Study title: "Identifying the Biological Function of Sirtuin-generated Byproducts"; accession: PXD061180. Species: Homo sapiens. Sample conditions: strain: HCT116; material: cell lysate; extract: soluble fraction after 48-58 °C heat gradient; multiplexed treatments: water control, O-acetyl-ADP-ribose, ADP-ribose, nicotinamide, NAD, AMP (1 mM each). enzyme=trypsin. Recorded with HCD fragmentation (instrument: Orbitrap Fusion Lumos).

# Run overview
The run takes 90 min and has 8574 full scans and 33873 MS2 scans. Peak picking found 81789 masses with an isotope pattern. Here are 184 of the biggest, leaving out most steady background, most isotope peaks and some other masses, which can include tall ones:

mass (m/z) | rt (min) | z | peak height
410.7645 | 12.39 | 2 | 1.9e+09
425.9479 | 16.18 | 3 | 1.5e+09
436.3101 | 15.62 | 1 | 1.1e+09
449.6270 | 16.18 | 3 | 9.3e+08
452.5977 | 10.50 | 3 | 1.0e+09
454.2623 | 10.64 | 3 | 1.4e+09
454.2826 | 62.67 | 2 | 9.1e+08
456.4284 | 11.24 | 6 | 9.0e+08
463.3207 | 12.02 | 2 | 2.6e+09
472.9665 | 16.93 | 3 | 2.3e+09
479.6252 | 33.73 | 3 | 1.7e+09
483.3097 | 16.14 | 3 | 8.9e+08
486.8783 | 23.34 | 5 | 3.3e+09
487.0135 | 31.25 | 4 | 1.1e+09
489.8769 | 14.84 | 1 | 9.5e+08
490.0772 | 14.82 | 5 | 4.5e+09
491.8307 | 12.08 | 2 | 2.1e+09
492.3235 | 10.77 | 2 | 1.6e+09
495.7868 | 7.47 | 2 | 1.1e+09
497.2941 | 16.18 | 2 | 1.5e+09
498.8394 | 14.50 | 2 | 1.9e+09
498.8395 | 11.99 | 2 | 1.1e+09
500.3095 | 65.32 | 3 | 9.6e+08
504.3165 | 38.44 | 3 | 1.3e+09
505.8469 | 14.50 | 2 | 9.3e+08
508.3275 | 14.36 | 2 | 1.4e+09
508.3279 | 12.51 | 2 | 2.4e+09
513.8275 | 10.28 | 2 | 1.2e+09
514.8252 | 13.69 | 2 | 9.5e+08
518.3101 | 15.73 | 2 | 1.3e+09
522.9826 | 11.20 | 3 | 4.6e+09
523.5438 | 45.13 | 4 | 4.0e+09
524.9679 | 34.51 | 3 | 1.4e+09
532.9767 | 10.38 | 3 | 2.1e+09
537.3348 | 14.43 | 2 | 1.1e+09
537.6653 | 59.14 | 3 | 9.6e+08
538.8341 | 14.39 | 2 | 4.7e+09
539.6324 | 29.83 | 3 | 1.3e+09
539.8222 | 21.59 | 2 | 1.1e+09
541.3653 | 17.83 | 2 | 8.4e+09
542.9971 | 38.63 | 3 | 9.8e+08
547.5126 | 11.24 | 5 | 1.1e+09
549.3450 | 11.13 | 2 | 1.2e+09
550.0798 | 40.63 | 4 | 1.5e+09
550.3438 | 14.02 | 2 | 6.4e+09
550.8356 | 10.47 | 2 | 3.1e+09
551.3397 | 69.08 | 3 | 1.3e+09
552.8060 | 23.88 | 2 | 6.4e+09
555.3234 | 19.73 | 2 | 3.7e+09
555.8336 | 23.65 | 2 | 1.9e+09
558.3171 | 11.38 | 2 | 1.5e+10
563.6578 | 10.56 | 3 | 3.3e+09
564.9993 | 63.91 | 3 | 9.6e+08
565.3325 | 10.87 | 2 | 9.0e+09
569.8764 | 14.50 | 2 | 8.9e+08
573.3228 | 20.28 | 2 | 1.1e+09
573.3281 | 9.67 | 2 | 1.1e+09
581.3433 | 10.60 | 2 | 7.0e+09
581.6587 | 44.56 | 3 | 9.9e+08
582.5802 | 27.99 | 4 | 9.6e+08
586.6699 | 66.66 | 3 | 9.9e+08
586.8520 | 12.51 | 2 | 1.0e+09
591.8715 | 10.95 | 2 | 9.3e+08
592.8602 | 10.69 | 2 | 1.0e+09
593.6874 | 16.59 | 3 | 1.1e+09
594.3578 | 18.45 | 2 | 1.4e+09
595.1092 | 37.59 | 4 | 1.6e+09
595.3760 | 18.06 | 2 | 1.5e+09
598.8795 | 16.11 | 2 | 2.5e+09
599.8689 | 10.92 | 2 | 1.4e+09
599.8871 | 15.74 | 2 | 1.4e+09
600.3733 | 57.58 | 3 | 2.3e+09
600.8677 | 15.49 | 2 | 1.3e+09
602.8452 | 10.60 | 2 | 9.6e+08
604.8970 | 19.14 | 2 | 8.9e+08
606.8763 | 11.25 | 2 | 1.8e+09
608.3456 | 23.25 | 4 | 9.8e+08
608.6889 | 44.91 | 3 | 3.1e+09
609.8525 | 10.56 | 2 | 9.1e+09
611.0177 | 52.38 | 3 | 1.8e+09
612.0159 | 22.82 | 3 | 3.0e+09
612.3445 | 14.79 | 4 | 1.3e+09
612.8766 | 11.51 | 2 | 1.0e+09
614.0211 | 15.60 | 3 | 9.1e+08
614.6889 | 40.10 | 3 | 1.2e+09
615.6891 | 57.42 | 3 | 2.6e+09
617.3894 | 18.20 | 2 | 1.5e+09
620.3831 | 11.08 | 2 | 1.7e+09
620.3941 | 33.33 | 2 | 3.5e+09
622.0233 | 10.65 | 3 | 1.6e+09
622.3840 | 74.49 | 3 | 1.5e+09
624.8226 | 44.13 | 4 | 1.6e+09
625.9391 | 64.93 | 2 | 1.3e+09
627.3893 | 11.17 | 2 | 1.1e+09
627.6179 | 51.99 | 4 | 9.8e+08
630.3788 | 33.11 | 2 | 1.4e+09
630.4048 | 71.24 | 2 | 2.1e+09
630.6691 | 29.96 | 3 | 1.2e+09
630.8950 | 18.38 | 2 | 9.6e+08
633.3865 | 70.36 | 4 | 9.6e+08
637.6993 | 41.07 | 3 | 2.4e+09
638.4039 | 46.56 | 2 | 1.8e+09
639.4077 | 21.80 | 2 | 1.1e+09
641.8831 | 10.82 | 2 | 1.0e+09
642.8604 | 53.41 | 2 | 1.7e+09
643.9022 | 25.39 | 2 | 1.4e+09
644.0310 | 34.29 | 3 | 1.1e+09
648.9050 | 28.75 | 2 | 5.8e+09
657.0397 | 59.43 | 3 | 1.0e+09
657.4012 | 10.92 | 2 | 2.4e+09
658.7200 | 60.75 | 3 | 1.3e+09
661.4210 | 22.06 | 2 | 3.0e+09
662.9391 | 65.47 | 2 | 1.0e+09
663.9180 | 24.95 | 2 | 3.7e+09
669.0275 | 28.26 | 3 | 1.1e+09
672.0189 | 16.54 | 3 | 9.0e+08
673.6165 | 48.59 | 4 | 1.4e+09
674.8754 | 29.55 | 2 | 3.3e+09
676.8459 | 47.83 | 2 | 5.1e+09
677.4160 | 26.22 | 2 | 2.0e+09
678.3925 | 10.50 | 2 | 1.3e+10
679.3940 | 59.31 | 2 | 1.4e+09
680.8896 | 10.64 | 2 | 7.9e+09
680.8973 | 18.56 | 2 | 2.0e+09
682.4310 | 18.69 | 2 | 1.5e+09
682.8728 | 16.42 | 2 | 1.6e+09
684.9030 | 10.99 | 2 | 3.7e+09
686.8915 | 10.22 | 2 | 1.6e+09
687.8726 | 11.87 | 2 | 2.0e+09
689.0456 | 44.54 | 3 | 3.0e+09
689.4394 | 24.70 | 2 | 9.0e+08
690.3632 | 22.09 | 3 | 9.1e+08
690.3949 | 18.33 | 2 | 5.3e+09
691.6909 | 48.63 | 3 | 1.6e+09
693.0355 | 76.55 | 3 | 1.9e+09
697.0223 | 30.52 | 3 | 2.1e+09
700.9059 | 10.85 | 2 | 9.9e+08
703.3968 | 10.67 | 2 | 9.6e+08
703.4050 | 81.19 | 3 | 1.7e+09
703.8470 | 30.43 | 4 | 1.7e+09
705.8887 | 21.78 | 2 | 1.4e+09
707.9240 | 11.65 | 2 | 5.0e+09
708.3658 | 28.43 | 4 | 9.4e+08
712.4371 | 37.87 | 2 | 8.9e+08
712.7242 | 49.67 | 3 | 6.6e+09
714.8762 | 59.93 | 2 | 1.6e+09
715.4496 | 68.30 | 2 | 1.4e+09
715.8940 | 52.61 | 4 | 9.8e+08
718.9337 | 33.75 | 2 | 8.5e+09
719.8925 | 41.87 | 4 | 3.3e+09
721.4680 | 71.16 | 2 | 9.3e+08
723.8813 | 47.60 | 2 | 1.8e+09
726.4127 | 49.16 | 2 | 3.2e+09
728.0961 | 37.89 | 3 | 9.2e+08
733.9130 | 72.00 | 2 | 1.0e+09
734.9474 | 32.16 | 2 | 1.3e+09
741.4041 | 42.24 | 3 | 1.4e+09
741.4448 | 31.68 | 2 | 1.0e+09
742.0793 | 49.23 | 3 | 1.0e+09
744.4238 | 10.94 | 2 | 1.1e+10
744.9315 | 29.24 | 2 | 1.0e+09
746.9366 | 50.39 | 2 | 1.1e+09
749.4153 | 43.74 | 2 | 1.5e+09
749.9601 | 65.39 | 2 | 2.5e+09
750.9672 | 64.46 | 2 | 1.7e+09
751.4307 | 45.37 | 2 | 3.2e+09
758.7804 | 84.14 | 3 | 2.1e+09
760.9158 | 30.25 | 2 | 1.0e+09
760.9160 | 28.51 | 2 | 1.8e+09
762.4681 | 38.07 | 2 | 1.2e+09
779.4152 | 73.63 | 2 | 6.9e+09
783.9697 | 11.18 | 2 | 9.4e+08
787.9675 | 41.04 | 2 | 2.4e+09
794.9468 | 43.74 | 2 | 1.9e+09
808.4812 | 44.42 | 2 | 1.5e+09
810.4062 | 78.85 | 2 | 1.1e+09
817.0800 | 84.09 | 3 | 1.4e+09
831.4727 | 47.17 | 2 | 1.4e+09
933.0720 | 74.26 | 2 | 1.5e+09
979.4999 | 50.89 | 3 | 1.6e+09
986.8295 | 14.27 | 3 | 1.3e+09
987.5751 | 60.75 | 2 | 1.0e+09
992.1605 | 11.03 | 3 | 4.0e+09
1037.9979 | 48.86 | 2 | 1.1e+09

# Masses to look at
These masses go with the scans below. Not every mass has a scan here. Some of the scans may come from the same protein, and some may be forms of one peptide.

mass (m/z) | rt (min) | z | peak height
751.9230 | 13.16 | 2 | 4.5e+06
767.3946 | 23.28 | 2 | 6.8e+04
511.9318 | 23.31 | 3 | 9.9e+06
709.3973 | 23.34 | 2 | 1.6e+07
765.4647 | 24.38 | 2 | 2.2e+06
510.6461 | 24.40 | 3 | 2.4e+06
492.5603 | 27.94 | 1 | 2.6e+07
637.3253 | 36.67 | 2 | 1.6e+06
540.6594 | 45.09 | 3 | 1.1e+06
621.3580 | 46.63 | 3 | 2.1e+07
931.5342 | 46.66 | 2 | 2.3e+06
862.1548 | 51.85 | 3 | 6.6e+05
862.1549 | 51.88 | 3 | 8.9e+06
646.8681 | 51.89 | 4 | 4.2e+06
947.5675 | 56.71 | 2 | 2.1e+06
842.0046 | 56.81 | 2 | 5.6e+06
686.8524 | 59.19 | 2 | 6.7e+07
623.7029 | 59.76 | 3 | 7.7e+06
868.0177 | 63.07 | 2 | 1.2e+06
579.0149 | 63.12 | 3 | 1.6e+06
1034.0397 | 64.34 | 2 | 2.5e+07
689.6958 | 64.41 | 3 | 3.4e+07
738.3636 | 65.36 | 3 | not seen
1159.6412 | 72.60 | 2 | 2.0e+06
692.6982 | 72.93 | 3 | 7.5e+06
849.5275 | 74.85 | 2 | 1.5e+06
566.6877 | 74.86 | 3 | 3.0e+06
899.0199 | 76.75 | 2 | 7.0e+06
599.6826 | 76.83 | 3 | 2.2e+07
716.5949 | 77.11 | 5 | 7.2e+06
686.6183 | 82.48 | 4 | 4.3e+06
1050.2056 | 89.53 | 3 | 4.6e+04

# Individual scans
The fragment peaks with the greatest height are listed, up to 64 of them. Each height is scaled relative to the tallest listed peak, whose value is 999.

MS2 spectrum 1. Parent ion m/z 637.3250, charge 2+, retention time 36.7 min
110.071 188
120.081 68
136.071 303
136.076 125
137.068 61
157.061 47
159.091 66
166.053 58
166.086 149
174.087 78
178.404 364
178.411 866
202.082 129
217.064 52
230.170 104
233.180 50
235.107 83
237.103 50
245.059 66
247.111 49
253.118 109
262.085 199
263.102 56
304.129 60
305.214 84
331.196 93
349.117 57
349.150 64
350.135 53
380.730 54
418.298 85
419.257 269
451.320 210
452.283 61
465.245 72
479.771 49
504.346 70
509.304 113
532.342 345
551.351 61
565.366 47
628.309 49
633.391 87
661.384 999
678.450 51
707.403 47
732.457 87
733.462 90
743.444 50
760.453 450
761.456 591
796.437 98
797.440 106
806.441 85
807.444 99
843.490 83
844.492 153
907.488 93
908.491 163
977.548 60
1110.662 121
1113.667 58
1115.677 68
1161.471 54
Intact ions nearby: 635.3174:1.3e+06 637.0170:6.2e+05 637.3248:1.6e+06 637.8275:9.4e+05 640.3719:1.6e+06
Best match: [+304.2071]-NIEVM[+15.9949]NSF (high, 99%)
Fragment annotation: 120.081 = Imm-F, 166.086 = y1, 235.107 = y2-H2O, 253.118 = y2, 305.214 = cleaved tag, 349.117 = internal M[+15.9949]NS, 349.150 = y3-H2O, 350.135 = y3-NH3, 419.257 = b1, 504.346 = a2, 532.342 = b2, 633.391 = a3, 661.384 = b3, 732.457 = a4, 760.453 = b4, 843.490 = b5-CH4SO, 907.488 = b5

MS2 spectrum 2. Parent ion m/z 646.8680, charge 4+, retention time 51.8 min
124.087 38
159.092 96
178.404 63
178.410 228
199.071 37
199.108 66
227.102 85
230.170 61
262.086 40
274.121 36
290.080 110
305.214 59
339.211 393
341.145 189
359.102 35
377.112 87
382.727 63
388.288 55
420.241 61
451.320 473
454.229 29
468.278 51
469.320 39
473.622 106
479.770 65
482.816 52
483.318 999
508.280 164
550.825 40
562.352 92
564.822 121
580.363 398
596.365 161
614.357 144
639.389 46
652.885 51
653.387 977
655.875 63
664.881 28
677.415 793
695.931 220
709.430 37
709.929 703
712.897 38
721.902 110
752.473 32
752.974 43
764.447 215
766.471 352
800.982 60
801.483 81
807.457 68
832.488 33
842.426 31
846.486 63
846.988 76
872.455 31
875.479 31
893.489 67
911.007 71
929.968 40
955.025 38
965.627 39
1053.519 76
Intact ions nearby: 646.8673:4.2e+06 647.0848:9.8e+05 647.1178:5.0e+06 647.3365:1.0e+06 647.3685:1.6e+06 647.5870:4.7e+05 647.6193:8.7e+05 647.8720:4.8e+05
Best match: [+304.2071]-DLK[+304.2071]PENILC[+57.0215]ESPEK[+304.2071] (high, 99%)
Fragment annotation: 199.108 = internal PE-CO, 227.102 = internal PE, 262.086 = internal C[+57.0215]E-CO, 274.121 = internal LC[+57.0215], 290.080 = internal C[+57.0215]E, 305.214 = cleaved tag, 339.211 = y3 2+, 341.145 = internal PEN, 359.102 = internal C[+57.0215]ES-H2O, 377.112 = internal C[+57.0215]ES, 382.727 = y4 2+, 420.241 = b1, 451.320 = y1, 454.229 = internal PENI, 483.318 = b3 2+, 562.352 = y2-H2O, 580.363 = y2, 596.365 = b5 2+, 653.387 = b6 2+, 677.415 = y3, 709.929 = b7 2+, 764.447 = y4, 766.471 = b8 2+, 846.486 = b9 2+, 846.988 = b9 2+ 13C, 875.479 = y5-H2O, 893.489 = y5, 911.007 = b10 2+, 965.627 = b3, 1053.519 = y6

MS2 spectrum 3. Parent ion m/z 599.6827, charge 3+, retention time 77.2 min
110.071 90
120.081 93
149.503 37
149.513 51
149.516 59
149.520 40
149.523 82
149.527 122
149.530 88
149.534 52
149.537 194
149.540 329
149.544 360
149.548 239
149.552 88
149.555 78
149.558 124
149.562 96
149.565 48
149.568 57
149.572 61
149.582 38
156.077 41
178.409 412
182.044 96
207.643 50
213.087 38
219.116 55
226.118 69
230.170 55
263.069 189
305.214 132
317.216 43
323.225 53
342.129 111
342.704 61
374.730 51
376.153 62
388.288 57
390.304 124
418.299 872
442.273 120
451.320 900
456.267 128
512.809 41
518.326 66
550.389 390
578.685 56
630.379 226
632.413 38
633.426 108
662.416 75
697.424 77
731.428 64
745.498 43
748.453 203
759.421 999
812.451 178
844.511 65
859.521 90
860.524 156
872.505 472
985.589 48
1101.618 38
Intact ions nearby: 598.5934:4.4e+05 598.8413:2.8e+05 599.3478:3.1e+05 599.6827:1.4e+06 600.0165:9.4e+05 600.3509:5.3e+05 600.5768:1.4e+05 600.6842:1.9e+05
Best match: [+304.2071]-IPDEIIDM[+15.9949]VK[+304.2071] (high, 99%)
Fragment annotation: 213.087 = internal PD, 263.069 = internal DM[+15.9949], 305.214 = cleaved tag, 342.129 = internal PDE, 376.153 = internal IDM[+15.9949], 390.304 = a1, 418.299 = b1, 451.320 = y1, 550.389 = y2, 630.379 = b3, 633.426 = y3-CH4SO, 697.424 = y3, 731.428 = a4, 748.453 = y4-CH4SO, 759.421 = b4, 812.451 = y4, 844.511 = a5, 872.505 = b5, 985.589 = b6

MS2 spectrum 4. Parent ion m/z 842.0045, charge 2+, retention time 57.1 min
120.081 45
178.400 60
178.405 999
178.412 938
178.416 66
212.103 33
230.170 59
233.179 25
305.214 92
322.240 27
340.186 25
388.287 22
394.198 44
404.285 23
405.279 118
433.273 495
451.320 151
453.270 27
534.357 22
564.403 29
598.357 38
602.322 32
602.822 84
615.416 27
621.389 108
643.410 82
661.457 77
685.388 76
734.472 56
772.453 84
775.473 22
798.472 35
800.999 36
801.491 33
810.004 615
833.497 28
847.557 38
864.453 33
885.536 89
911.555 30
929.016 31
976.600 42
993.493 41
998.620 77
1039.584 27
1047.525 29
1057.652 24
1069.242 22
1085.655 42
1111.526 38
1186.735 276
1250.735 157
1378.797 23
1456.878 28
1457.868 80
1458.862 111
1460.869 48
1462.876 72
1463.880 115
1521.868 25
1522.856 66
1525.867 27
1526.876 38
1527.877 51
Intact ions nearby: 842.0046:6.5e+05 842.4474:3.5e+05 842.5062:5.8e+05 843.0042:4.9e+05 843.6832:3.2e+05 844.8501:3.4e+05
Best match: [+304.2071]-QPIELLSM[+15.9949]K[+304.2071] (high, 99%)
Fragment annotation: 305.214 = cleaved tag, 340.186 = internal PIE, 405.279 = a1, 433.273 = b1, 451.320 = y1, 453.270 = internal PIEL, 534.357 = y2-CH4SO, 598.357 = y2, 615.416 = a3, 621.389 = y3-CH4SO, 643.410 = b3, 685.388 = y3, 734.472 = y4-CH4SO, 772.453 = b4, 798.472 = y4, 810.004 = p-CH4SO 2+, 833.497 = p-NH3 2+, 847.557 = y5-CH4SO, 885.536 = b5, 911.555 = y5, 976.600 = y6-CH4SO, 998.620 = b6, 1057.652 = a7, 1085.655 = b7, 1186.735 = y8-CH4SO, 1250.735 = y8

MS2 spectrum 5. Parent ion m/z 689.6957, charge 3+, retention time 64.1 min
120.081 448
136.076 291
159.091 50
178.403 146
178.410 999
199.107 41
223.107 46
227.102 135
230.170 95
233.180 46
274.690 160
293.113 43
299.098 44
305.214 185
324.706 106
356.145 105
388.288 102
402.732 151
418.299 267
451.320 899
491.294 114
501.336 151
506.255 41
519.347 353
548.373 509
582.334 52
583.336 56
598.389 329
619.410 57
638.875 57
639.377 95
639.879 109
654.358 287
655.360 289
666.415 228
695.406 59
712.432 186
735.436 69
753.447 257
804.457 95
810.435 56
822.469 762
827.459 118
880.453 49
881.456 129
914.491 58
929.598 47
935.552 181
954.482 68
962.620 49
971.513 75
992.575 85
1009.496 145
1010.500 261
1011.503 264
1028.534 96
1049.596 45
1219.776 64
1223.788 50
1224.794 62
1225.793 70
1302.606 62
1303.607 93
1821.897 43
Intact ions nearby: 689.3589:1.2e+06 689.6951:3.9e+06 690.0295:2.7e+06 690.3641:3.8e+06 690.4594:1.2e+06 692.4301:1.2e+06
Best match: [+304.2071]-WYPEEYEFAPK[+304.2071] (high, 99%)
Fragment annotation: 120.081 = Imm-F, 136.076 = Imm-Y, 159.091 = Imm-W, 274.690 = y2 2+, 305.214 = cleaved tag, 356.145 = internal PEE, 451.320 = y1, 491.294 = b1, 548.373 = y2, 619.410 = y3, 654.358 = b2, 880.453 = b4, 1009.496 = b5

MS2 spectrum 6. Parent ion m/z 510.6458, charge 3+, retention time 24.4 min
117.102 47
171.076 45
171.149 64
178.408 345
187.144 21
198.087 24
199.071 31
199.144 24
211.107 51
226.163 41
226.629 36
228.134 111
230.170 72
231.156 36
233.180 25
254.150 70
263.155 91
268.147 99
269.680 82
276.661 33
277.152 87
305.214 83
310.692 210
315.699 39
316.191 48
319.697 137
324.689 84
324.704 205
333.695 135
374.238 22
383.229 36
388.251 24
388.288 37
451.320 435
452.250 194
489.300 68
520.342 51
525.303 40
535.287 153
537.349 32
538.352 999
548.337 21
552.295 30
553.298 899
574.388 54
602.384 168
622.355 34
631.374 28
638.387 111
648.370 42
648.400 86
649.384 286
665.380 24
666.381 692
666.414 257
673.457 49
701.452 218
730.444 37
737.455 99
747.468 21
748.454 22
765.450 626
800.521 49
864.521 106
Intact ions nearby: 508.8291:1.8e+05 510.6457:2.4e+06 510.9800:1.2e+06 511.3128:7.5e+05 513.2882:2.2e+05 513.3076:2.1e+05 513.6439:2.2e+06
Best match: [+304.2071]-M[+15.9949]TLVVQSK[+304.2071] (high, 99%)
Fragment annotation: 171.149 = internal VV-CO, 199.144 = internal VV, 226.163 = y1 2+, 228.134 = internal VQ, 269.680 = y2 2+, 305.214 = cleaved tag, 324.704 = y3-H2O 2+, 374.238 = y4-H2O 2+, 451.320 = y1, 452.250 = b1, 489.300 = b2-CH4SO, 520.342 = y2-H2O, 525.303 = a2, 535.287 = b2-H2O, 538.352 = y2, 553.298 = b2, 602.384 = b3-CH4SO, 638.387 = a3, 648.370 = b3-H2O, 648.400 = y3-H2O, 649.384 = y3-NH3, 666.381 = b3, 666.414 = y3, 701.452 = b4-CH4SO, 737.455 = a4, 747.468 = y4-H2O, 748.454 = y4-NH3, 765.450 = b4, 800.521 = b5-CH4SO, 864.521 = b5

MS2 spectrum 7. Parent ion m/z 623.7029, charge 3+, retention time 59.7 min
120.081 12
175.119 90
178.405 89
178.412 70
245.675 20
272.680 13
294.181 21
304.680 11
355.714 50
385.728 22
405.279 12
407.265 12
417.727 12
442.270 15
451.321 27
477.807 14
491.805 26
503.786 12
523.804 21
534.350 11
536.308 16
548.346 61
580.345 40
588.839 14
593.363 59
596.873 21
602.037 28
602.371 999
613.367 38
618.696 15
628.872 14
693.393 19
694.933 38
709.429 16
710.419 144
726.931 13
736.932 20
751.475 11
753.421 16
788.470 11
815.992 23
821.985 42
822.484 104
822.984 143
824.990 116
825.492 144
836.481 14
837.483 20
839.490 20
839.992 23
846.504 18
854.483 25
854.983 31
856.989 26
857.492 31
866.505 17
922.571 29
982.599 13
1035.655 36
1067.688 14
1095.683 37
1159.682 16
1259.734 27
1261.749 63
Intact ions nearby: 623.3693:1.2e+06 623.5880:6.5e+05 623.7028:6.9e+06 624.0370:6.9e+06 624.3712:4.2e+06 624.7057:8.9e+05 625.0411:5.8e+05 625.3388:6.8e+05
Best match: [+304.2071]-M[+15.9949]RPELVIPPVLER (high, 99%)
Fragment annotation: 175.119 = y1, 304.680 = b2 2+, 355.714 = y6 2+, 417.727 = b4 2+, 523.804 = b6 2+, 580.345 = b7 2+, 602.371 = p-CH4SO 3+, 613.367 = y5, 628.872 = b8 2+, 693.393 = y6-NH3, 709.429 = y12 2+, 710.419 = y6, 726.931 = b10 2+, 839.490 = b12-NH3 2+, 839.992 = b12-NH3 2+ 13C, 922.571 = y8, 982.599 = b6-CH4SO, 1035.655 = y9, 1095.683 = b7-CH4SO, 1159.682 = b7, 1261.749 = y11

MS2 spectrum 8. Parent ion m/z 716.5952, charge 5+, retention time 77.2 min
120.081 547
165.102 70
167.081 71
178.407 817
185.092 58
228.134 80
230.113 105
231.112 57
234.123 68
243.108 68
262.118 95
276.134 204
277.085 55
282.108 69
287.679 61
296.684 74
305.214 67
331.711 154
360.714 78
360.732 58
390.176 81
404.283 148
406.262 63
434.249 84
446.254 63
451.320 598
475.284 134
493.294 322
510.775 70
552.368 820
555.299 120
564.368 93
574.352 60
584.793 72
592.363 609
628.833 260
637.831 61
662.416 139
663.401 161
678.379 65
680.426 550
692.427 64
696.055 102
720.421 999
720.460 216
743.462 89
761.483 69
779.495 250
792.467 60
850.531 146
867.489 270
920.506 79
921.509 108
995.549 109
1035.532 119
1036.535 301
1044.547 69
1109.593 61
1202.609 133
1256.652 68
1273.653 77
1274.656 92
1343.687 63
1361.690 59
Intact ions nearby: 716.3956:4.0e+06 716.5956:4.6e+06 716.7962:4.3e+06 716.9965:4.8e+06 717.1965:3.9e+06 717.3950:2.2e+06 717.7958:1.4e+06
Best match: [+304.2071]-TSVQFQNFSPTVVHPGDLQTQLAVQTK[+304.2071] (high, 99%)
Fragment annotation: 120.081 = Imm-F, 167.081 = internal SP-H2O, 185.092 = internal SP, 228.134 = internal VQ, 230.113 = internal QT, 234.123 = internal NF-CO, 243.108 = internal QN, 262.118 = internal NF, 276.134 = internal QF, 305.214 = cleaved tag, 331.711 = y3-H2O 2+, 390.176 = internal FQN, 406.262 = b1, 451.320 = y1, 475.284 = b2-H2O, 493.294 = b2, 552.368 = y2, 564.368 = a3, 574.352 = b3-H2O, 592.363 = b3, 662.416 = y3-H2O, 663.401 = y3-NH3, 680.426 = y3, 692.427 = a4, 720.421 = b4, 761.483 = y4-H2O, 779.495 = y4, 850.531 = y5, 867.489 = b5, 995.549 = b6, 1109.593 = b7, 1256.652 = b8, 1343.687 = b9

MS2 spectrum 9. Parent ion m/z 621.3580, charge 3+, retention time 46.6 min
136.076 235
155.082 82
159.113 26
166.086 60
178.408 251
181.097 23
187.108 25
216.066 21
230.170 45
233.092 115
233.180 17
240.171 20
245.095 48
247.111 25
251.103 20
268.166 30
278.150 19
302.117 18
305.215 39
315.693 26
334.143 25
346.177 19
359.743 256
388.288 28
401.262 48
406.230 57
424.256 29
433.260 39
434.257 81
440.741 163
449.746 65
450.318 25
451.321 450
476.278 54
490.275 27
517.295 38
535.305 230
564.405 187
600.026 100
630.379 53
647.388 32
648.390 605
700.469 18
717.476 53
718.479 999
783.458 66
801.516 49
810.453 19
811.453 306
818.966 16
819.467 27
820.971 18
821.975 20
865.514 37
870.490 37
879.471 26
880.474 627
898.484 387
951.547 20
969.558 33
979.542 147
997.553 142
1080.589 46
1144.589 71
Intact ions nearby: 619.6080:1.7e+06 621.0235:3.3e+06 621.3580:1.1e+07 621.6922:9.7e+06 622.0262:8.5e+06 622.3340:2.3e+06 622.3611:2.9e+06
Best match: [+304.2071]-ETLYSVM[+15.9949]PGLK[+304.2071] (high, 99%)
Fragment annotation: 136.076 = Imm-Y, 155.082 = internal PG, 159.113 = internal SV-CO, 187.108 = internal SV, 233.092 = internal YS-H2O, 245.095 = internal M[+15.9949]P, 247.111 = internal VM[+15.9949], 251.103 = internal YS, 268.166 = internal PGL, 302.117 = internal M[+15.9949]PG, 305.215 = cleaved tag, 334.143 = internal SVM[+15.9949], 359.743 = y4 2+, 401.262 = y5-CH4SO 2+, 433.260 = y5 2+, 434.257 = b1, 451.321 = y1, 517.295 = b2-H2O, 535.305 = b2, 564.405 = y2, 600.026 = p-CH4SO 3+, 630.379 = b3-H2O, 648.390 = b3, 700.469 = y4-H2O, 718.479 = y4, 783.458 = a4, 801.516 = y5-CH4SO, 811.453 = b4, 865.514 = y5, 870.490 = a5, 880.474 = b5-H2O, 898.484 = b5, 969.558 = a6, 979.542 = b6-H2O, 997.553 = b6, 1080.589 = b7-CH4SO, 1144.589 = b7

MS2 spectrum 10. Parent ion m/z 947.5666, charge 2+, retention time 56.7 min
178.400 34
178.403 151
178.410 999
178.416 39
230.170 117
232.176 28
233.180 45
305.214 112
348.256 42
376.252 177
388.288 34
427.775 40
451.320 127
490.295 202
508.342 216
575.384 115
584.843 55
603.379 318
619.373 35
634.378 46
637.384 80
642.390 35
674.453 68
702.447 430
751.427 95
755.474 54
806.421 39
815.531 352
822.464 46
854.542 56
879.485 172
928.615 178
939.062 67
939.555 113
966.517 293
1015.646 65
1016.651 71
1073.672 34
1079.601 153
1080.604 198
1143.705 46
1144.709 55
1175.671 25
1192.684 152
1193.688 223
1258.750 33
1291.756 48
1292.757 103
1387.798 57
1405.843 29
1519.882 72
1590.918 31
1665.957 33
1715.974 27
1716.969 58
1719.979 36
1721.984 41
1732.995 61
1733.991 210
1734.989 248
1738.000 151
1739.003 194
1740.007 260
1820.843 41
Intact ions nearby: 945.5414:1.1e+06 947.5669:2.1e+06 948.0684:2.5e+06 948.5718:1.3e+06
Best match: [+304.2071]-ANLVLLSGANEGK[+304.2071] (high, 99%)
Fragment annotation: 305.214 = cleaved tag, 348.256 = a1, 376.252 = b1, 451.320 = y1, 490.295 = b2, 508.342 = y2, 575.384 = a3, 603.379 = b3, 619.373 = y3-H2O, 637.384 = y3, 674.453 = a4, 702.447 = b4, 751.427 = y4, 815.531 = b5, 822.464 = y5, 879.485 = y6, 928.615 = b6, 939.062 = p-NH3 2+, 939.555 = p-NH3 2+ 13C, 966.517 = y7, 1015.646 = b7, 1016.651 = b7 13C, 1079.601 = y8, 1080.604 = y8 13C, 1143.705 = b9, 1144.709 = b9 13C, 1192.684 = y9, 1193.688 = y9 13C, 1291.756 = y10

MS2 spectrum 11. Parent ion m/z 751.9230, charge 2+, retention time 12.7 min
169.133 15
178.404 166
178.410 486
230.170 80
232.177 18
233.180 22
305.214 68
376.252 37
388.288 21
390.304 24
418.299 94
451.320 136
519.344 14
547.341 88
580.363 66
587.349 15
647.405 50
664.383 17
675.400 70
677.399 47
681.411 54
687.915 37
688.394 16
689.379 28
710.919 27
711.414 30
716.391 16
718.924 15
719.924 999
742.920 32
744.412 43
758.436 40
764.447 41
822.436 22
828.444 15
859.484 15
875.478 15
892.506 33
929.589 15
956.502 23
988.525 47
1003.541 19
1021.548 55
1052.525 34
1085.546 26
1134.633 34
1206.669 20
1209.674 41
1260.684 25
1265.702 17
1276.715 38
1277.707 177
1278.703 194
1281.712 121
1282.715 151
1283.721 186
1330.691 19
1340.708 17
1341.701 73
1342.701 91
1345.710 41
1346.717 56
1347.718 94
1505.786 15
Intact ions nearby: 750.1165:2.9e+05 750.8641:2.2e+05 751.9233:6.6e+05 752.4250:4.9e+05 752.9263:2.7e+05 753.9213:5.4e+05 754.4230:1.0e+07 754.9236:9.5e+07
Best match: [+304.2071]-LEQM[+15.9949]TEK[+304.2071] (high, 99%)
Fragment annotation: 305.214 = cleaved tag, 390.304 = a1, 418.299 = b1, 451.320 = y1, 519.344 = a2, 547.341 = b2, 580.363 = y2, 647.405 = a3, 664.383 = y3-NH3, 675.400 = b3, 681.411 = y3, 719.924 = p-CH4SO 2+, 742.920 = p-H2O 2+, 758.436 = b4-CH4SO, 764.447 = y4-CH4SO, 822.436 = b4, 828.444 = y4, 859.484 = b5-CH4SO, 892.506 = y5-CH4SO, 956.502 = y5, 988.525 = b6-CH4SO, 1021.548 = y6-CH4SO, 1052.525 = b6, 1085.546 = y6

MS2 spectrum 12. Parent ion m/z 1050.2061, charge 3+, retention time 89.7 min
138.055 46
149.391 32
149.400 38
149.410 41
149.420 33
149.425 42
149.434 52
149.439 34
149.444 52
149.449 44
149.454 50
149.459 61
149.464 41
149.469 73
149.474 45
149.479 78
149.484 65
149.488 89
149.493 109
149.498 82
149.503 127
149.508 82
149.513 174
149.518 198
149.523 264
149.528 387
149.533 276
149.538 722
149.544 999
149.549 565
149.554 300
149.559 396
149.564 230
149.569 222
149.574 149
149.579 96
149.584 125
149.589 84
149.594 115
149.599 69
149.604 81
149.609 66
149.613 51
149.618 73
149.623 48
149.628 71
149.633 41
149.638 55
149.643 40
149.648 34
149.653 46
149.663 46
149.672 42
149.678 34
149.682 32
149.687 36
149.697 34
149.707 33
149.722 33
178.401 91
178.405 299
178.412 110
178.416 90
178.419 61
Best match: no confident match

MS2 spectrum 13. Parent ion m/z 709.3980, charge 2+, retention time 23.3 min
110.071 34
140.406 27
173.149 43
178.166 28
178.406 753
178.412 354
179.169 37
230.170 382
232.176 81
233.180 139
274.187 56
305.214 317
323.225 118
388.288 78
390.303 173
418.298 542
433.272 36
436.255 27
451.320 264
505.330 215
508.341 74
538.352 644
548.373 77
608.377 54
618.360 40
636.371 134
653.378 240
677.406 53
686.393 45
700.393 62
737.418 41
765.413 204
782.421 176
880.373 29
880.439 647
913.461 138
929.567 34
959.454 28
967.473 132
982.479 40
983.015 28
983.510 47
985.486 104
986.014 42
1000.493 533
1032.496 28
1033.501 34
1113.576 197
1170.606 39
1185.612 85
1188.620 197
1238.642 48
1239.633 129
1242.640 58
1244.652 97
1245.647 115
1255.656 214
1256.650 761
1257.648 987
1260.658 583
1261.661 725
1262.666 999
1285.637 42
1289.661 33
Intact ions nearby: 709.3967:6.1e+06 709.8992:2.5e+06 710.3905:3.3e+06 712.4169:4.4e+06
Best match: [+304.2071]-LSMEDSK[+304.2071] (high, 99%)
Fragment annotation: 305.214 = cleaved tag, 390.303 = a1, 418.298 = b1, 451.320 = y1, 505.330 = b2, 538.352 = y2, 608.377 = a3, 618.360 = b3-H2O, 636.371 = b3, 653.378 = y3, 700.393 = p-H2O 2+, 737.418 = a4, 765.413 = b4, 782.421 = y4, 880.439 = b5, 913.461 = y5, 967.473 = b6, 982.479 = y6-H2O, 1000.493 = y6

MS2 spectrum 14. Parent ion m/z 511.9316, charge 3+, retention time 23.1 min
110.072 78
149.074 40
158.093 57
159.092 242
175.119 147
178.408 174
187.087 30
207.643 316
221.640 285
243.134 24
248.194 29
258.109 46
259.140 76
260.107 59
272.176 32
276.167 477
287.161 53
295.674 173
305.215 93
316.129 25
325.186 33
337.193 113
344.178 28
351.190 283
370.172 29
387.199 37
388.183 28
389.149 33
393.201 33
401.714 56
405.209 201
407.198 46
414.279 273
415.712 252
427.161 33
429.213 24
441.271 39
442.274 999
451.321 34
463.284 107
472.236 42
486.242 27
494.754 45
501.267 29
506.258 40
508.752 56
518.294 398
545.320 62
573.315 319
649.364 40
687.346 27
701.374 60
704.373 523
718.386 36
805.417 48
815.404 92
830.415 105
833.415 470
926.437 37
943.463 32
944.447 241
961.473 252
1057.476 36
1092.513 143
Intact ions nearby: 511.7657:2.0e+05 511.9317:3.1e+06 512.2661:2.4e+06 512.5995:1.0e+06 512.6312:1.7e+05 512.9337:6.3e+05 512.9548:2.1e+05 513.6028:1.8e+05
Best match: [+304.2071]-HMQEWLETR (high, 99%)
Fragment annotation: 110.072 = Imm-H, 158.093 = y1-NH3, 159.092 = Imm-W, 175.119 = y1, 221.640 = b1 2+, 243.134 = internal LE, 258.109 = internal QE, 259.140 = y2-NH3, 260.107 = internal MQ, 276.167 = y2, 287.161 = b2 2+, 305.215 = cleaved tag, 316.129 = internal EW, 344.178 = y5-NH3 2+, 351.190 = b3 2+, 387.199 = y3-H2O, 388.183 = y3-NH3, 389.149 = internal MQE, 405.209 = y3, 407.198 = b4-NH3 2+, 414.279 = a1, 415.712 = b4 2+, 429.213 = internal EWL, 442.274 = b1, 472.236 = y7-H2O 2+, 501.267 = y4-NH3, 506.258 = p-NH3 3+, 508.752 = b5 2+, 518.294 = y4, 545.320 = a2, 573.315 = b2, 687.346 = y5-NH3, 701.374 = b3, 704.373 = y5, 815.404 = y6-H2O, 830.415 = b4, 833.415 = y6, 943.463 = y7-H2O, 944.447 = y7-NH3, 961.473 = y7, 1092.513 = y8

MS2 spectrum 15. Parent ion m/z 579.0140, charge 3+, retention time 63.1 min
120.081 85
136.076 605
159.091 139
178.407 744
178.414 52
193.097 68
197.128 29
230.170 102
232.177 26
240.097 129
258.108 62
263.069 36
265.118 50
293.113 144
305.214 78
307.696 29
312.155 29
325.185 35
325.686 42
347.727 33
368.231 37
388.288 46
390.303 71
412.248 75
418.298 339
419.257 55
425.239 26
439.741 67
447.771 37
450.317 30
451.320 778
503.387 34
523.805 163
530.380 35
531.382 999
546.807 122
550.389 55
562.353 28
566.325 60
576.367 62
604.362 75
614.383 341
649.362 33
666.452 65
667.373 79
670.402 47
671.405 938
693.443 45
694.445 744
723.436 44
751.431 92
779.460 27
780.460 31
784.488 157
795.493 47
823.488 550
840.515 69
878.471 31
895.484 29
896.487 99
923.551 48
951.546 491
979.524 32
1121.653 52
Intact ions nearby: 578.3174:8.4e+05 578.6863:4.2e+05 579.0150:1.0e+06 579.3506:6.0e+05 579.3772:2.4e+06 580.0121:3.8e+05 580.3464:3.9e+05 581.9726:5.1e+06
Best match: [+304.2071]-LLYEQLGYK[+304.2071] (high, 99%)
Fragment annotation: 136.076 = Imm-Y, 240.097 = internal EQ-H2O, 258.108 = internal EQ, 265.118 = internal YE-CO, 293.113 = internal YE, 305.214 = cleaved tag, 307.696 = y2 2+, 390.303 = a1, 418.298 = b1, 451.320 = y1, 503.387 = a2, 531.382 = b2, 614.383 = y2, 666.452 = a3, 671.405 = y3, 694.445 = b3, 784.488 = y4, 795.493 = a4, 823.488 = b4, 923.551 = a5, 951.546 = b5, 1121.653 = b7

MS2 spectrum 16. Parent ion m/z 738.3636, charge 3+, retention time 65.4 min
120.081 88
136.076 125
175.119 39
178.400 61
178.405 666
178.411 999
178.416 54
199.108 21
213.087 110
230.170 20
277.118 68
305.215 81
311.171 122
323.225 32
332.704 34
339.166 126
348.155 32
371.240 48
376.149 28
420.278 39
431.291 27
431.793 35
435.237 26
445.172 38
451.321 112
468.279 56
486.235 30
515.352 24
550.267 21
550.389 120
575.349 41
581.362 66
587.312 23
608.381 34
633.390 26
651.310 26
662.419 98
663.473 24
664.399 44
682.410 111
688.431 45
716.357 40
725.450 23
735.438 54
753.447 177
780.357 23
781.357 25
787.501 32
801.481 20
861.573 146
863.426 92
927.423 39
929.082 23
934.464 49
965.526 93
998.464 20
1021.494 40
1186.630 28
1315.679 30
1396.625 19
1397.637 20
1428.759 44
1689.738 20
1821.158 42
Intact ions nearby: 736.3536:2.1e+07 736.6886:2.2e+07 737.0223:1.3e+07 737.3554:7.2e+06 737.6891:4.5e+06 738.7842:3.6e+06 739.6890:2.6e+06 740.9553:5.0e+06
Best match: [+304.2071]-YLTAPDYSAFETDIM[+15.9949]R (high, 99%)
Fragment annotation: 120.081 = Imm-F, 136.076 = Imm-Y, 175.119 = y1, 305.215 = cleaved tag, 348.155 = internal AFE, 371.240 = y3-CH4SO, 376.149 = internal PDY, 435.237 = y3, 468.279 = b1, 550.267 = y4, 581.362 = b2, 587.312 = y5-CH4SO, 651.310 = y5, 664.399 = b3-H2O, 682.410 = b3, 716.357 = y6-CH4SO, 725.450 = a4, 735.438 = b4-H2O, 753.447 = b4, 780.357 = y6, 863.426 = y7-CH4SO, 927.423 = y7, 934.464 = y8-CH4SO, 965.526 = b6, 998.464 = y8, 1021.494 = y9-CH4SO

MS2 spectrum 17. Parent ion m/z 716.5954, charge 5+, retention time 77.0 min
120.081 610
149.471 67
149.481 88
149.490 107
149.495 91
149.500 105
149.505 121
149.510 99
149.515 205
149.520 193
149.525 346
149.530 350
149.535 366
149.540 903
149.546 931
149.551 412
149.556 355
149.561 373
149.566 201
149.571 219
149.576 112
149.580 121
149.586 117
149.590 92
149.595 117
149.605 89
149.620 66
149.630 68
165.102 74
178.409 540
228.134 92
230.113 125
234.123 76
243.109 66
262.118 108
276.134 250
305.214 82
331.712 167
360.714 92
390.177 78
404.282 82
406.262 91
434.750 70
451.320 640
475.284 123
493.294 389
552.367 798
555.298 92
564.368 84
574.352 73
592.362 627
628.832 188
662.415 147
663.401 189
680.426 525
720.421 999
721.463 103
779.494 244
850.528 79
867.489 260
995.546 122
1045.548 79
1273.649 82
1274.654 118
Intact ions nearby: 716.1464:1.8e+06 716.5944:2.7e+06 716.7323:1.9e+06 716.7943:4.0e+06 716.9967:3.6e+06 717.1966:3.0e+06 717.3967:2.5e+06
Same precursor as scan 8 and at about the same time. Recurring here: scan 8's b4, b5, b6, y1, y2, y3, y4 and y5.
Best match: [+304.2071]-TSVQFQNFSPTVVHPGDLQTQLAVQTK[+304.2071] (fairly high, 90%)
Fragment annotation: 120.081 = Imm-F, 228.134 = internal VQ, 230.113 = internal QT, 234.123 = internal NF-CO, 243.109 = internal QN, 262.118 = internal NF, 276.134 = internal QF, 305.214 = cleaved tag, 331.712 = y3-H2O 2+, 390.177 = internal FQN, 406.262 = b1, 451.320 = y1, 475.284 = b2-H2O, 493.294 = b2, 552.367 = y2, 564.368 = a3, 574.352 = b3-H2O, 592.362 = b3, 662.415 = y3-H2O, 663.401 = y3-NH3, 680.426 = y3, 720.421 = b4, 779.494 = y4, 850.528 = y5, 867.489 = b5, 995.546 = b6

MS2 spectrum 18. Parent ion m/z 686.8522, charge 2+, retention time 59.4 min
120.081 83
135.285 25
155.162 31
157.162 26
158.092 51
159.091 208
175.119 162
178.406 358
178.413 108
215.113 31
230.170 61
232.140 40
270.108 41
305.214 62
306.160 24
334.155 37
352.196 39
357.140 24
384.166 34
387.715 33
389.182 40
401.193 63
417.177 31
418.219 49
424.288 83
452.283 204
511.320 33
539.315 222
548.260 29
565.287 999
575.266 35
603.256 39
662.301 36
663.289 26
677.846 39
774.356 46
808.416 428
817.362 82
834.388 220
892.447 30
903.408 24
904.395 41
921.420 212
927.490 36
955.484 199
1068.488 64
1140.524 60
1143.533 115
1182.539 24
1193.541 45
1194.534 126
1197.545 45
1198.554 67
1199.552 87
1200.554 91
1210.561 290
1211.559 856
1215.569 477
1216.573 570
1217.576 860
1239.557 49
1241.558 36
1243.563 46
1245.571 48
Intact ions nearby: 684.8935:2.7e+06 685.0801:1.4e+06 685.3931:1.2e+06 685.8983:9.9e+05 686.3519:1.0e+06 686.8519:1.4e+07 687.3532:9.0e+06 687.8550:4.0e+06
Best match: [+304.2071]-FSPGDFWGR (high, 99%)
Fragment annotation: 120.081 = Imm-F, 158.092 = y1-NH3, 159.091 = Imm-W, 175.119 = y1, 215.113 = y2-NH3, 232.140 = y2, 270.108 = internal PGD, 305.214 = cleaved tag, 306.160 = internal FW-CO, 334.155 = internal FW, 357.140 = internal SPGD, 401.193 = y3-NH3, 417.177 = internal PGDF, 418.219 = y3, 424.288 = a1, 452.283 = b1, 511.320 = a2, 539.315 = b2, 548.260 = y4-NH3, 565.287 = y4, 603.256 = internal PGDFW, 662.301 = y5-H2O, 663.289 = y5-NH3, 677.846 = p-H2O 2+, 808.416 = b5, 817.362 = y7-NH3, 834.388 = y7, 903.408 = y8-H2O, 904.395 = y8-NH3, 921.420 = y8, 927.490 = a6, 955.484 = b6

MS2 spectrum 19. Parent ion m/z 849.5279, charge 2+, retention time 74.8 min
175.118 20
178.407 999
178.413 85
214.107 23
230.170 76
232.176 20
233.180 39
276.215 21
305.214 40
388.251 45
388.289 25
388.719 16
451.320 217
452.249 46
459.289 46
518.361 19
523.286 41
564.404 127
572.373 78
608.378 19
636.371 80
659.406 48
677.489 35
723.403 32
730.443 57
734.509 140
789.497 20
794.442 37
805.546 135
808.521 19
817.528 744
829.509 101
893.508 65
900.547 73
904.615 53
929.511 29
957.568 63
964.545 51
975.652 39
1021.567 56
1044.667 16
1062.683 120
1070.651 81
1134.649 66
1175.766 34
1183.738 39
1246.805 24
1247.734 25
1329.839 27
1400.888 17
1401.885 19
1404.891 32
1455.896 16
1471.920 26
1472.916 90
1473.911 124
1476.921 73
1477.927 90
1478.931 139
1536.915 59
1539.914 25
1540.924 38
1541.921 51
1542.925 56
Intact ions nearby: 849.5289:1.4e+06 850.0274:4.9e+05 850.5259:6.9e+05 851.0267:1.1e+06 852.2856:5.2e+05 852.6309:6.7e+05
Best match: [+304.2071]-M[+15.9949]AISAVAGILK[+304.2071] (high, 99%)
Fragment annotation: 305.214 = cleaved tag, 451.320 = y1, 452.249 = b1, 459.289 = b2-CH4SO, 523.286 = b2, 564.404 = y2, 572.373 = b3-CH4SO, 608.378 = a3, 636.371 = b3, 659.406 = b4-CH4SO, 677.489 = y3, 723.403 = b4, 730.443 = b5-CH4SO, 734.509 = y4, 794.442 = b5, 805.546 = y5, 817.528 = p-CH4SO 2+, 829.509 = b6-CH4SO, 893.508 = b6, 900.547 = b7-CH4SO, 904.615 = y6, 957.568 = b8-CH4SO, 964.545 = b7, 975.652 = y7, 1021.567 = b8, 1044.667 = y8-H2O, 1062.683 = y8, 1070.651 = b9-CH4SO, 1134.649 = b9, 1175.766 = y9, 1183.738 = b10-CH4SO, 1246.805 = y10, 1247.734 = b10

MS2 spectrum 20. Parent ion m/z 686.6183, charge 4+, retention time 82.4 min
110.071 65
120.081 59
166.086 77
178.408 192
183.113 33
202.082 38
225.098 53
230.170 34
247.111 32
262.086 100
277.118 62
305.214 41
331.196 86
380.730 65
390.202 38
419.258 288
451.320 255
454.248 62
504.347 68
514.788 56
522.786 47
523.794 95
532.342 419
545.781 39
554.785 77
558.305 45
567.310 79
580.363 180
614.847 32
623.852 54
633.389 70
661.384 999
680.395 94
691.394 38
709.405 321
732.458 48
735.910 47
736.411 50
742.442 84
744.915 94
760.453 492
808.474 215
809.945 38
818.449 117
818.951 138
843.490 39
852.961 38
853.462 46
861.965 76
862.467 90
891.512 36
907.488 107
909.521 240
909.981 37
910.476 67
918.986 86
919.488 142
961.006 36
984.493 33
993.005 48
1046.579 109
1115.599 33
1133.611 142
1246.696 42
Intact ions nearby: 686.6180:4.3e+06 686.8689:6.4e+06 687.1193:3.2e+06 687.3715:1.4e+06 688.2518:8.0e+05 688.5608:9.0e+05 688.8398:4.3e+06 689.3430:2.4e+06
Compared with scan 1, this peptide measures about 1469.81 Da heavier. The peaks in common include scan 1's b1, b2, b3, b4 and b5.
Best match: [+304.2071]-NIEVM[+15.9949]NSFELLSHTVEEK[+304.2071] (high, 99%)
Fragment annotation: 110.071 = Imm-H, 120.081 = Imm-F, 202.082 = internal NS, 225.098 = internal SH, 247.111 = internal VM[+15.9949], 262.086 = internal M[+15.9949]N, 277.118 = internal FE, 305.214 = cleaved tag, 390.202 = internal FEL, 419.258 = b1, 451.320 = y1, 504.347 = a2, 514.788 = y6-H2O 2+, 523.794 = y6 2+, 532.342 = b2, 558.305 = y7-H2O 2+, 567.310 = y7 2+, 580.363 = y2, 614.847 = y8-H2O 2+, 623.852 = y8 2+, 633.389 = a3, 661.384 = b3, 680.395 = y9 2+, 691.394 = y3-H2O, 709.405 = y3, 732.458 = a4, 735.910 = y10-H2O 2+, 736.411 = y10-H2O 2+ 13C, 742.442 = b4-H2O, 744.915 = y10 2+, 760.453 = b4, 808.474 = y4, 818.449 = y11 2+, 818.951 = y11 2+ 13C, 843.490 = b5-CH4SO, 852.961 = y12-H2O 2+, 853.462 = y12-H2O 2+ 13C, 861.965 = y12 2+, 862.467 = y12 2+ 13C, 891.512 = y5-H2O, 907.488 = b5, 909.521 = y5, 909.981 = y13-H2O 2+, 910.476 = y13-NH3 2+, 918.986 = y13 2+, 919.488 = y13 2+ 13C, 1046.579 = y6, 1115.599 = y7-H2O, 1133.611 = y7, 1246.696 = y8

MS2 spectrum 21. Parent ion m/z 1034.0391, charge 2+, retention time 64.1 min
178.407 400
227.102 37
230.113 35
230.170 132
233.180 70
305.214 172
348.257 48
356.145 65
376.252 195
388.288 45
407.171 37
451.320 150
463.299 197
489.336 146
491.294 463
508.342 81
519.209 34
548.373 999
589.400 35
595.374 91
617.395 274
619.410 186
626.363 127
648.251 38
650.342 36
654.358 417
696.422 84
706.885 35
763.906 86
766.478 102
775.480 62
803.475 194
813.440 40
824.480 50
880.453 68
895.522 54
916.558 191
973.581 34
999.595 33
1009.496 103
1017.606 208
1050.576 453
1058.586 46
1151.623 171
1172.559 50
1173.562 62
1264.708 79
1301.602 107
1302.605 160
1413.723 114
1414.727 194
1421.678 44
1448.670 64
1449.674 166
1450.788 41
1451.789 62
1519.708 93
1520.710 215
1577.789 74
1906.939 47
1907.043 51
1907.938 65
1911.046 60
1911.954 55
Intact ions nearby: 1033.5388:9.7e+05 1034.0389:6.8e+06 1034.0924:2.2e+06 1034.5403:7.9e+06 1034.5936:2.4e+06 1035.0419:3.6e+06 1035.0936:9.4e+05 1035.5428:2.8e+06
The same neutral mass as scan 5, at another charge and at about the same time. Shared peaks include that scan's b1, b2, b4, b5, y1, y2 and y3.
Best match: [+304.2071]-WYPEEYEFAPK[+304.2071] (high, 99%)
Fragment annotation: 227.102 = internal PE, 305.214 = cleaved tag, 356.145 = internal PEE, 451.320 = y1, 463.299 = a1, 491.294 = b1, 519.209 = internal YPEE, 548.373 = y2, 619.410 = y3, 626.363 = a2, 648.251 = internal PEEYE, 654.358 = b2, 766.478 = y4, 880.453 = b4, 895.522 = y5, 1009.496 = b5, 1058.586 = y6, 1172.559 = b6, 1173.562 = b6 13C, 1301.602 = b7, 1302.605 = b7 13C, 1413.723 = y9, 1414.727 = y9 13C, 1448.670 = b8, 1519.708 = b9

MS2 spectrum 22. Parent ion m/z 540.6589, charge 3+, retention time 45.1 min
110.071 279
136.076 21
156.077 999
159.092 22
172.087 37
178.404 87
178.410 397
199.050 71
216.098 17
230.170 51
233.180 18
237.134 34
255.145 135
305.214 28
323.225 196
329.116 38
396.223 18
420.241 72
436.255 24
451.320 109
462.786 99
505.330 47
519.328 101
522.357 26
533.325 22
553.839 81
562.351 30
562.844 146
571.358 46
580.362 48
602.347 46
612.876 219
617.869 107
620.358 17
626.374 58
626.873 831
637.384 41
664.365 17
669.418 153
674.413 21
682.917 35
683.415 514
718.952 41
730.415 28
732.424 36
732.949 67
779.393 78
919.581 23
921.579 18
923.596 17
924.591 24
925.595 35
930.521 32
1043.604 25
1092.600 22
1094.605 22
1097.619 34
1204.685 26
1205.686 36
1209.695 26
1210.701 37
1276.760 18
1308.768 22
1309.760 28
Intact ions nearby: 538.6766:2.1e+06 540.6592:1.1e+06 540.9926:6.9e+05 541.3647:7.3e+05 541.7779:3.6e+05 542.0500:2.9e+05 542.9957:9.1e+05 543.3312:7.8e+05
Best match: no peptide assigned

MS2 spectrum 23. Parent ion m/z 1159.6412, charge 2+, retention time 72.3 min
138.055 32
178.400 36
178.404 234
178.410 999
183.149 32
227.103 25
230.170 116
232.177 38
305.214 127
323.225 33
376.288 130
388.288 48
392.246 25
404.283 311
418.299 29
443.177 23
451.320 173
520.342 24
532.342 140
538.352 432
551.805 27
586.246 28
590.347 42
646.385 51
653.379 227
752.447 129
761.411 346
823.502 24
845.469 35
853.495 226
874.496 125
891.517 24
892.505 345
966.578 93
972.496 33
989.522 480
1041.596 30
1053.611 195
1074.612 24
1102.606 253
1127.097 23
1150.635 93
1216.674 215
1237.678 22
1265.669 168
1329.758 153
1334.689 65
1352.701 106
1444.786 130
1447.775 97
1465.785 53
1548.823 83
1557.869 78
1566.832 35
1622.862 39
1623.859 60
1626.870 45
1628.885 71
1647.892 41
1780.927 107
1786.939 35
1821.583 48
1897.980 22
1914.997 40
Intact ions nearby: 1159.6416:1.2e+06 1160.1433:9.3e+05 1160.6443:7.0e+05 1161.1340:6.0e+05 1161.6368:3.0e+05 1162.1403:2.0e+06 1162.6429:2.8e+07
Best match: [+304.2071]-VQNDIDIYSLTVDSK[+304.2071] (high, 99%)
Fragment annotation: 305.214 = cleaved tag, 376.288 = a1, 404.283 = b1, 451.320 = y1, 520.342 = y2-H2O, 532.342 = b2, 538.352 = y2, 646.385 = b3, 653.379 = y3, 752.447 = y4, 761.411 = b4, 853.495 = y5, 874.496 = b5, 966.578 = y6, 972.496 = b6-NH3, 989.522 = b6, 1053.611 = y7, 1074.612 = a7, 1102.606 = b7, 1150.635 = p-H2O 2+, 1216.674 = y8, 1237.678 = a8, 1265.669 = b8, 1329.758 = y9, 1334.689 = b9-H2O, 1352.701 = b9, 1444.786 = y10, 1447.775 = b10-H2O, 1465.785 = b10, 1548.823 = b11-H2O, 1557.869 = y11, 1566.832 = b11, 1647.892 = b12-H2O, 1780.927 = b13, 1786.939 = y13, 1897.980 = y14-NH3, 1914.997 = y14

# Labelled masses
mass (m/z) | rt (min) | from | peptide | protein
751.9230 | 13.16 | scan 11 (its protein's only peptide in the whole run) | [+304.2071]-LEQM[+15.9949]TEK[+304.2071] | RTF1 (rests on one peptide)
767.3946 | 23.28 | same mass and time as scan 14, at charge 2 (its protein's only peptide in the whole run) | [+304.2071]-HMQEWLETR | ACYP1 (rests on one peptide)
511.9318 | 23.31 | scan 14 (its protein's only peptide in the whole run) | [+304.2071]-HMQEWLETR | ACYP1 (rests on one peptide)
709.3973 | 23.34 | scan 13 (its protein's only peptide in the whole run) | [+304.2071]-LSMEDSK[+304.2071] | RPRD1B (rests on one peptide)
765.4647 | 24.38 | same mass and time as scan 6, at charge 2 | [+304.2071]-M[+15.9949]TLVVQSK[+304.2071] | NRDC
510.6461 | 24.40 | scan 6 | [+304.2071]-M[+15.9949]TLVVQSK[+304.2071] | NRDC
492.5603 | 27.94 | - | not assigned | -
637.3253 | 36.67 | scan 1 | [+304.2071]-NIEVM[+15.9949]NSF | COPS6
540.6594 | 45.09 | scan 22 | not assigned | -
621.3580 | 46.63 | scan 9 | [+304.2071]-ETLYSVM[+15.9949]PGLK[+304.2071] | ITIH4 of Bos taurus, a contaminant
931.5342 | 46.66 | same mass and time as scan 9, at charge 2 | [+304.2071]-ETLYSVM[+15.9949]PGLK[+304.2071] | ITIH4 of Bos taurus, a contaminant
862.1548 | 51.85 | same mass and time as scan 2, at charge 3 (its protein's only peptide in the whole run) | [+304.2071]-DLK[+304.2071]PENILC[+57.0215]ESPEK[+304.2071] | MKNK1 (rests on one peptide)
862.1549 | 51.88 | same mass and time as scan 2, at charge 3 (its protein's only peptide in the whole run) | [+304.2071]-DLK[+304.2071]PENILC[+57.0215]ESPEK[+304.2071] | MKNK1 (rests on one peptide)
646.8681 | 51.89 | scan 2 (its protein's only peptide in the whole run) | [+304.2071]-DLK[+304.2071]PENILC[+57.0215]ESPEK[+304.2071] | MKNK1 (rests on one peptide)
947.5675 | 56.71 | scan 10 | [+304.2071]-ANLVLLSGANEGK[+304.2071] | NRDC
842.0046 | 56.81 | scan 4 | [+304.2071]-QPIELLSM[+15.9949]K[+304.2071] | BCAS2
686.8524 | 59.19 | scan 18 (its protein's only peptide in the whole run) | [+304.2071]-FSPGDFWGR | RPS6KB1 (rests on one peptide)
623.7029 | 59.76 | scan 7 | [+304.2071]-M[+15.9949]RPELVIPPVLER | PSME4
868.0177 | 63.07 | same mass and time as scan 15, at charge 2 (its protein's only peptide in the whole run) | [+304.2071]-LLYEQLGYK[+304.2071] | SLC38A2 (rests on one peptide)
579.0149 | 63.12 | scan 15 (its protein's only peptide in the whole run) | [+304.2071]-LLYEQLGYK[+304.2071] | SLC38A2 (rests on one peptide)
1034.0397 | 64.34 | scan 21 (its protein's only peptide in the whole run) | [+304.2071]-WYPEEYEFAPK[+304.2071] | REXO2 (rests on one peptide)
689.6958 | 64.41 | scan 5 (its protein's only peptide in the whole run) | [+304.2071]-WYPEEYEFAPK[+304.2071] | REXO2 (rests on one peptide)
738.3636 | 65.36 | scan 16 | [+304.2071]-YLTAPDYSAFETDIM[+15.9949]R | BCAS2
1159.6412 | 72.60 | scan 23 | [+304.2071]-VQNDIDIYSLTVDSK[+304.2071] | ITIH4 of Bos taurus, a contaminant
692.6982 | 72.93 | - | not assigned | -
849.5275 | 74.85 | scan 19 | [+304.2071]-M[+15.9949]AISAVAGILK[+304.2071] | PSME4
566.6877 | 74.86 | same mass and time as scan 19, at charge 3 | [+304.2071]-M[+15.9949]AISAVAGILK[+304.2071] | PSME4
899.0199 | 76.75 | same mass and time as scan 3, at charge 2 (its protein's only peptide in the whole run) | [+304.2071]-IPDEIIDM[+15.9949]VK[+304.2071] | LSM4 (rests on one peptide)
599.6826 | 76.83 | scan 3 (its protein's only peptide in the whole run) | [+304.2071]-IPDEIIDM[+15.9949]VK[+304.2071] | LSM4 (rests on one peptide)
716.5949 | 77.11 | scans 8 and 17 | [+304.2071]-TSVQFQNFSPTVVHPGDLQTQLAVQTK[+304.2071] | AP2A1
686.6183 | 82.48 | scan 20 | [+304.2071]-NIEVM[+15.9949]NSFELLSHTVEEK[+304.2071] | COPS6
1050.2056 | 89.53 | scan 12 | not assigned | -

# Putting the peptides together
- Scans 1 and 20: 2 peptides of COP9 signalosome complex subunit 6 (COPS6, Q7L5N1). These scans cover residues 80-97 of its 327 residues.
- Scans 4 and 16: 2 peptides of Pre-mRNA-splicing factor SPF27 (BCAS2, O75934). These scans cover residues 52-67 and 77-85 of its 225 residues.
- Scans 6 and 10: 2 peptides of Nardilysin (NRDC, O43847). These scans cover residues 379-386 and 607-619 of its 1151 residues.
- Scans 7 and 19: 2 peptides of Proteasome activator complex subunit 4 (PSME4, Q14997). These scans cover residues 427-439 and 1203-1213 of its 1843 residues.
- Scans 9 and 23: 2 peptides of Inter-alpha-trypsin inhibitor heavy chain H4 (ITIH4, Q3T052, Bos taurus), a common contaminant. These scans cover residues 30-44 and 802-812 of its 916 residues.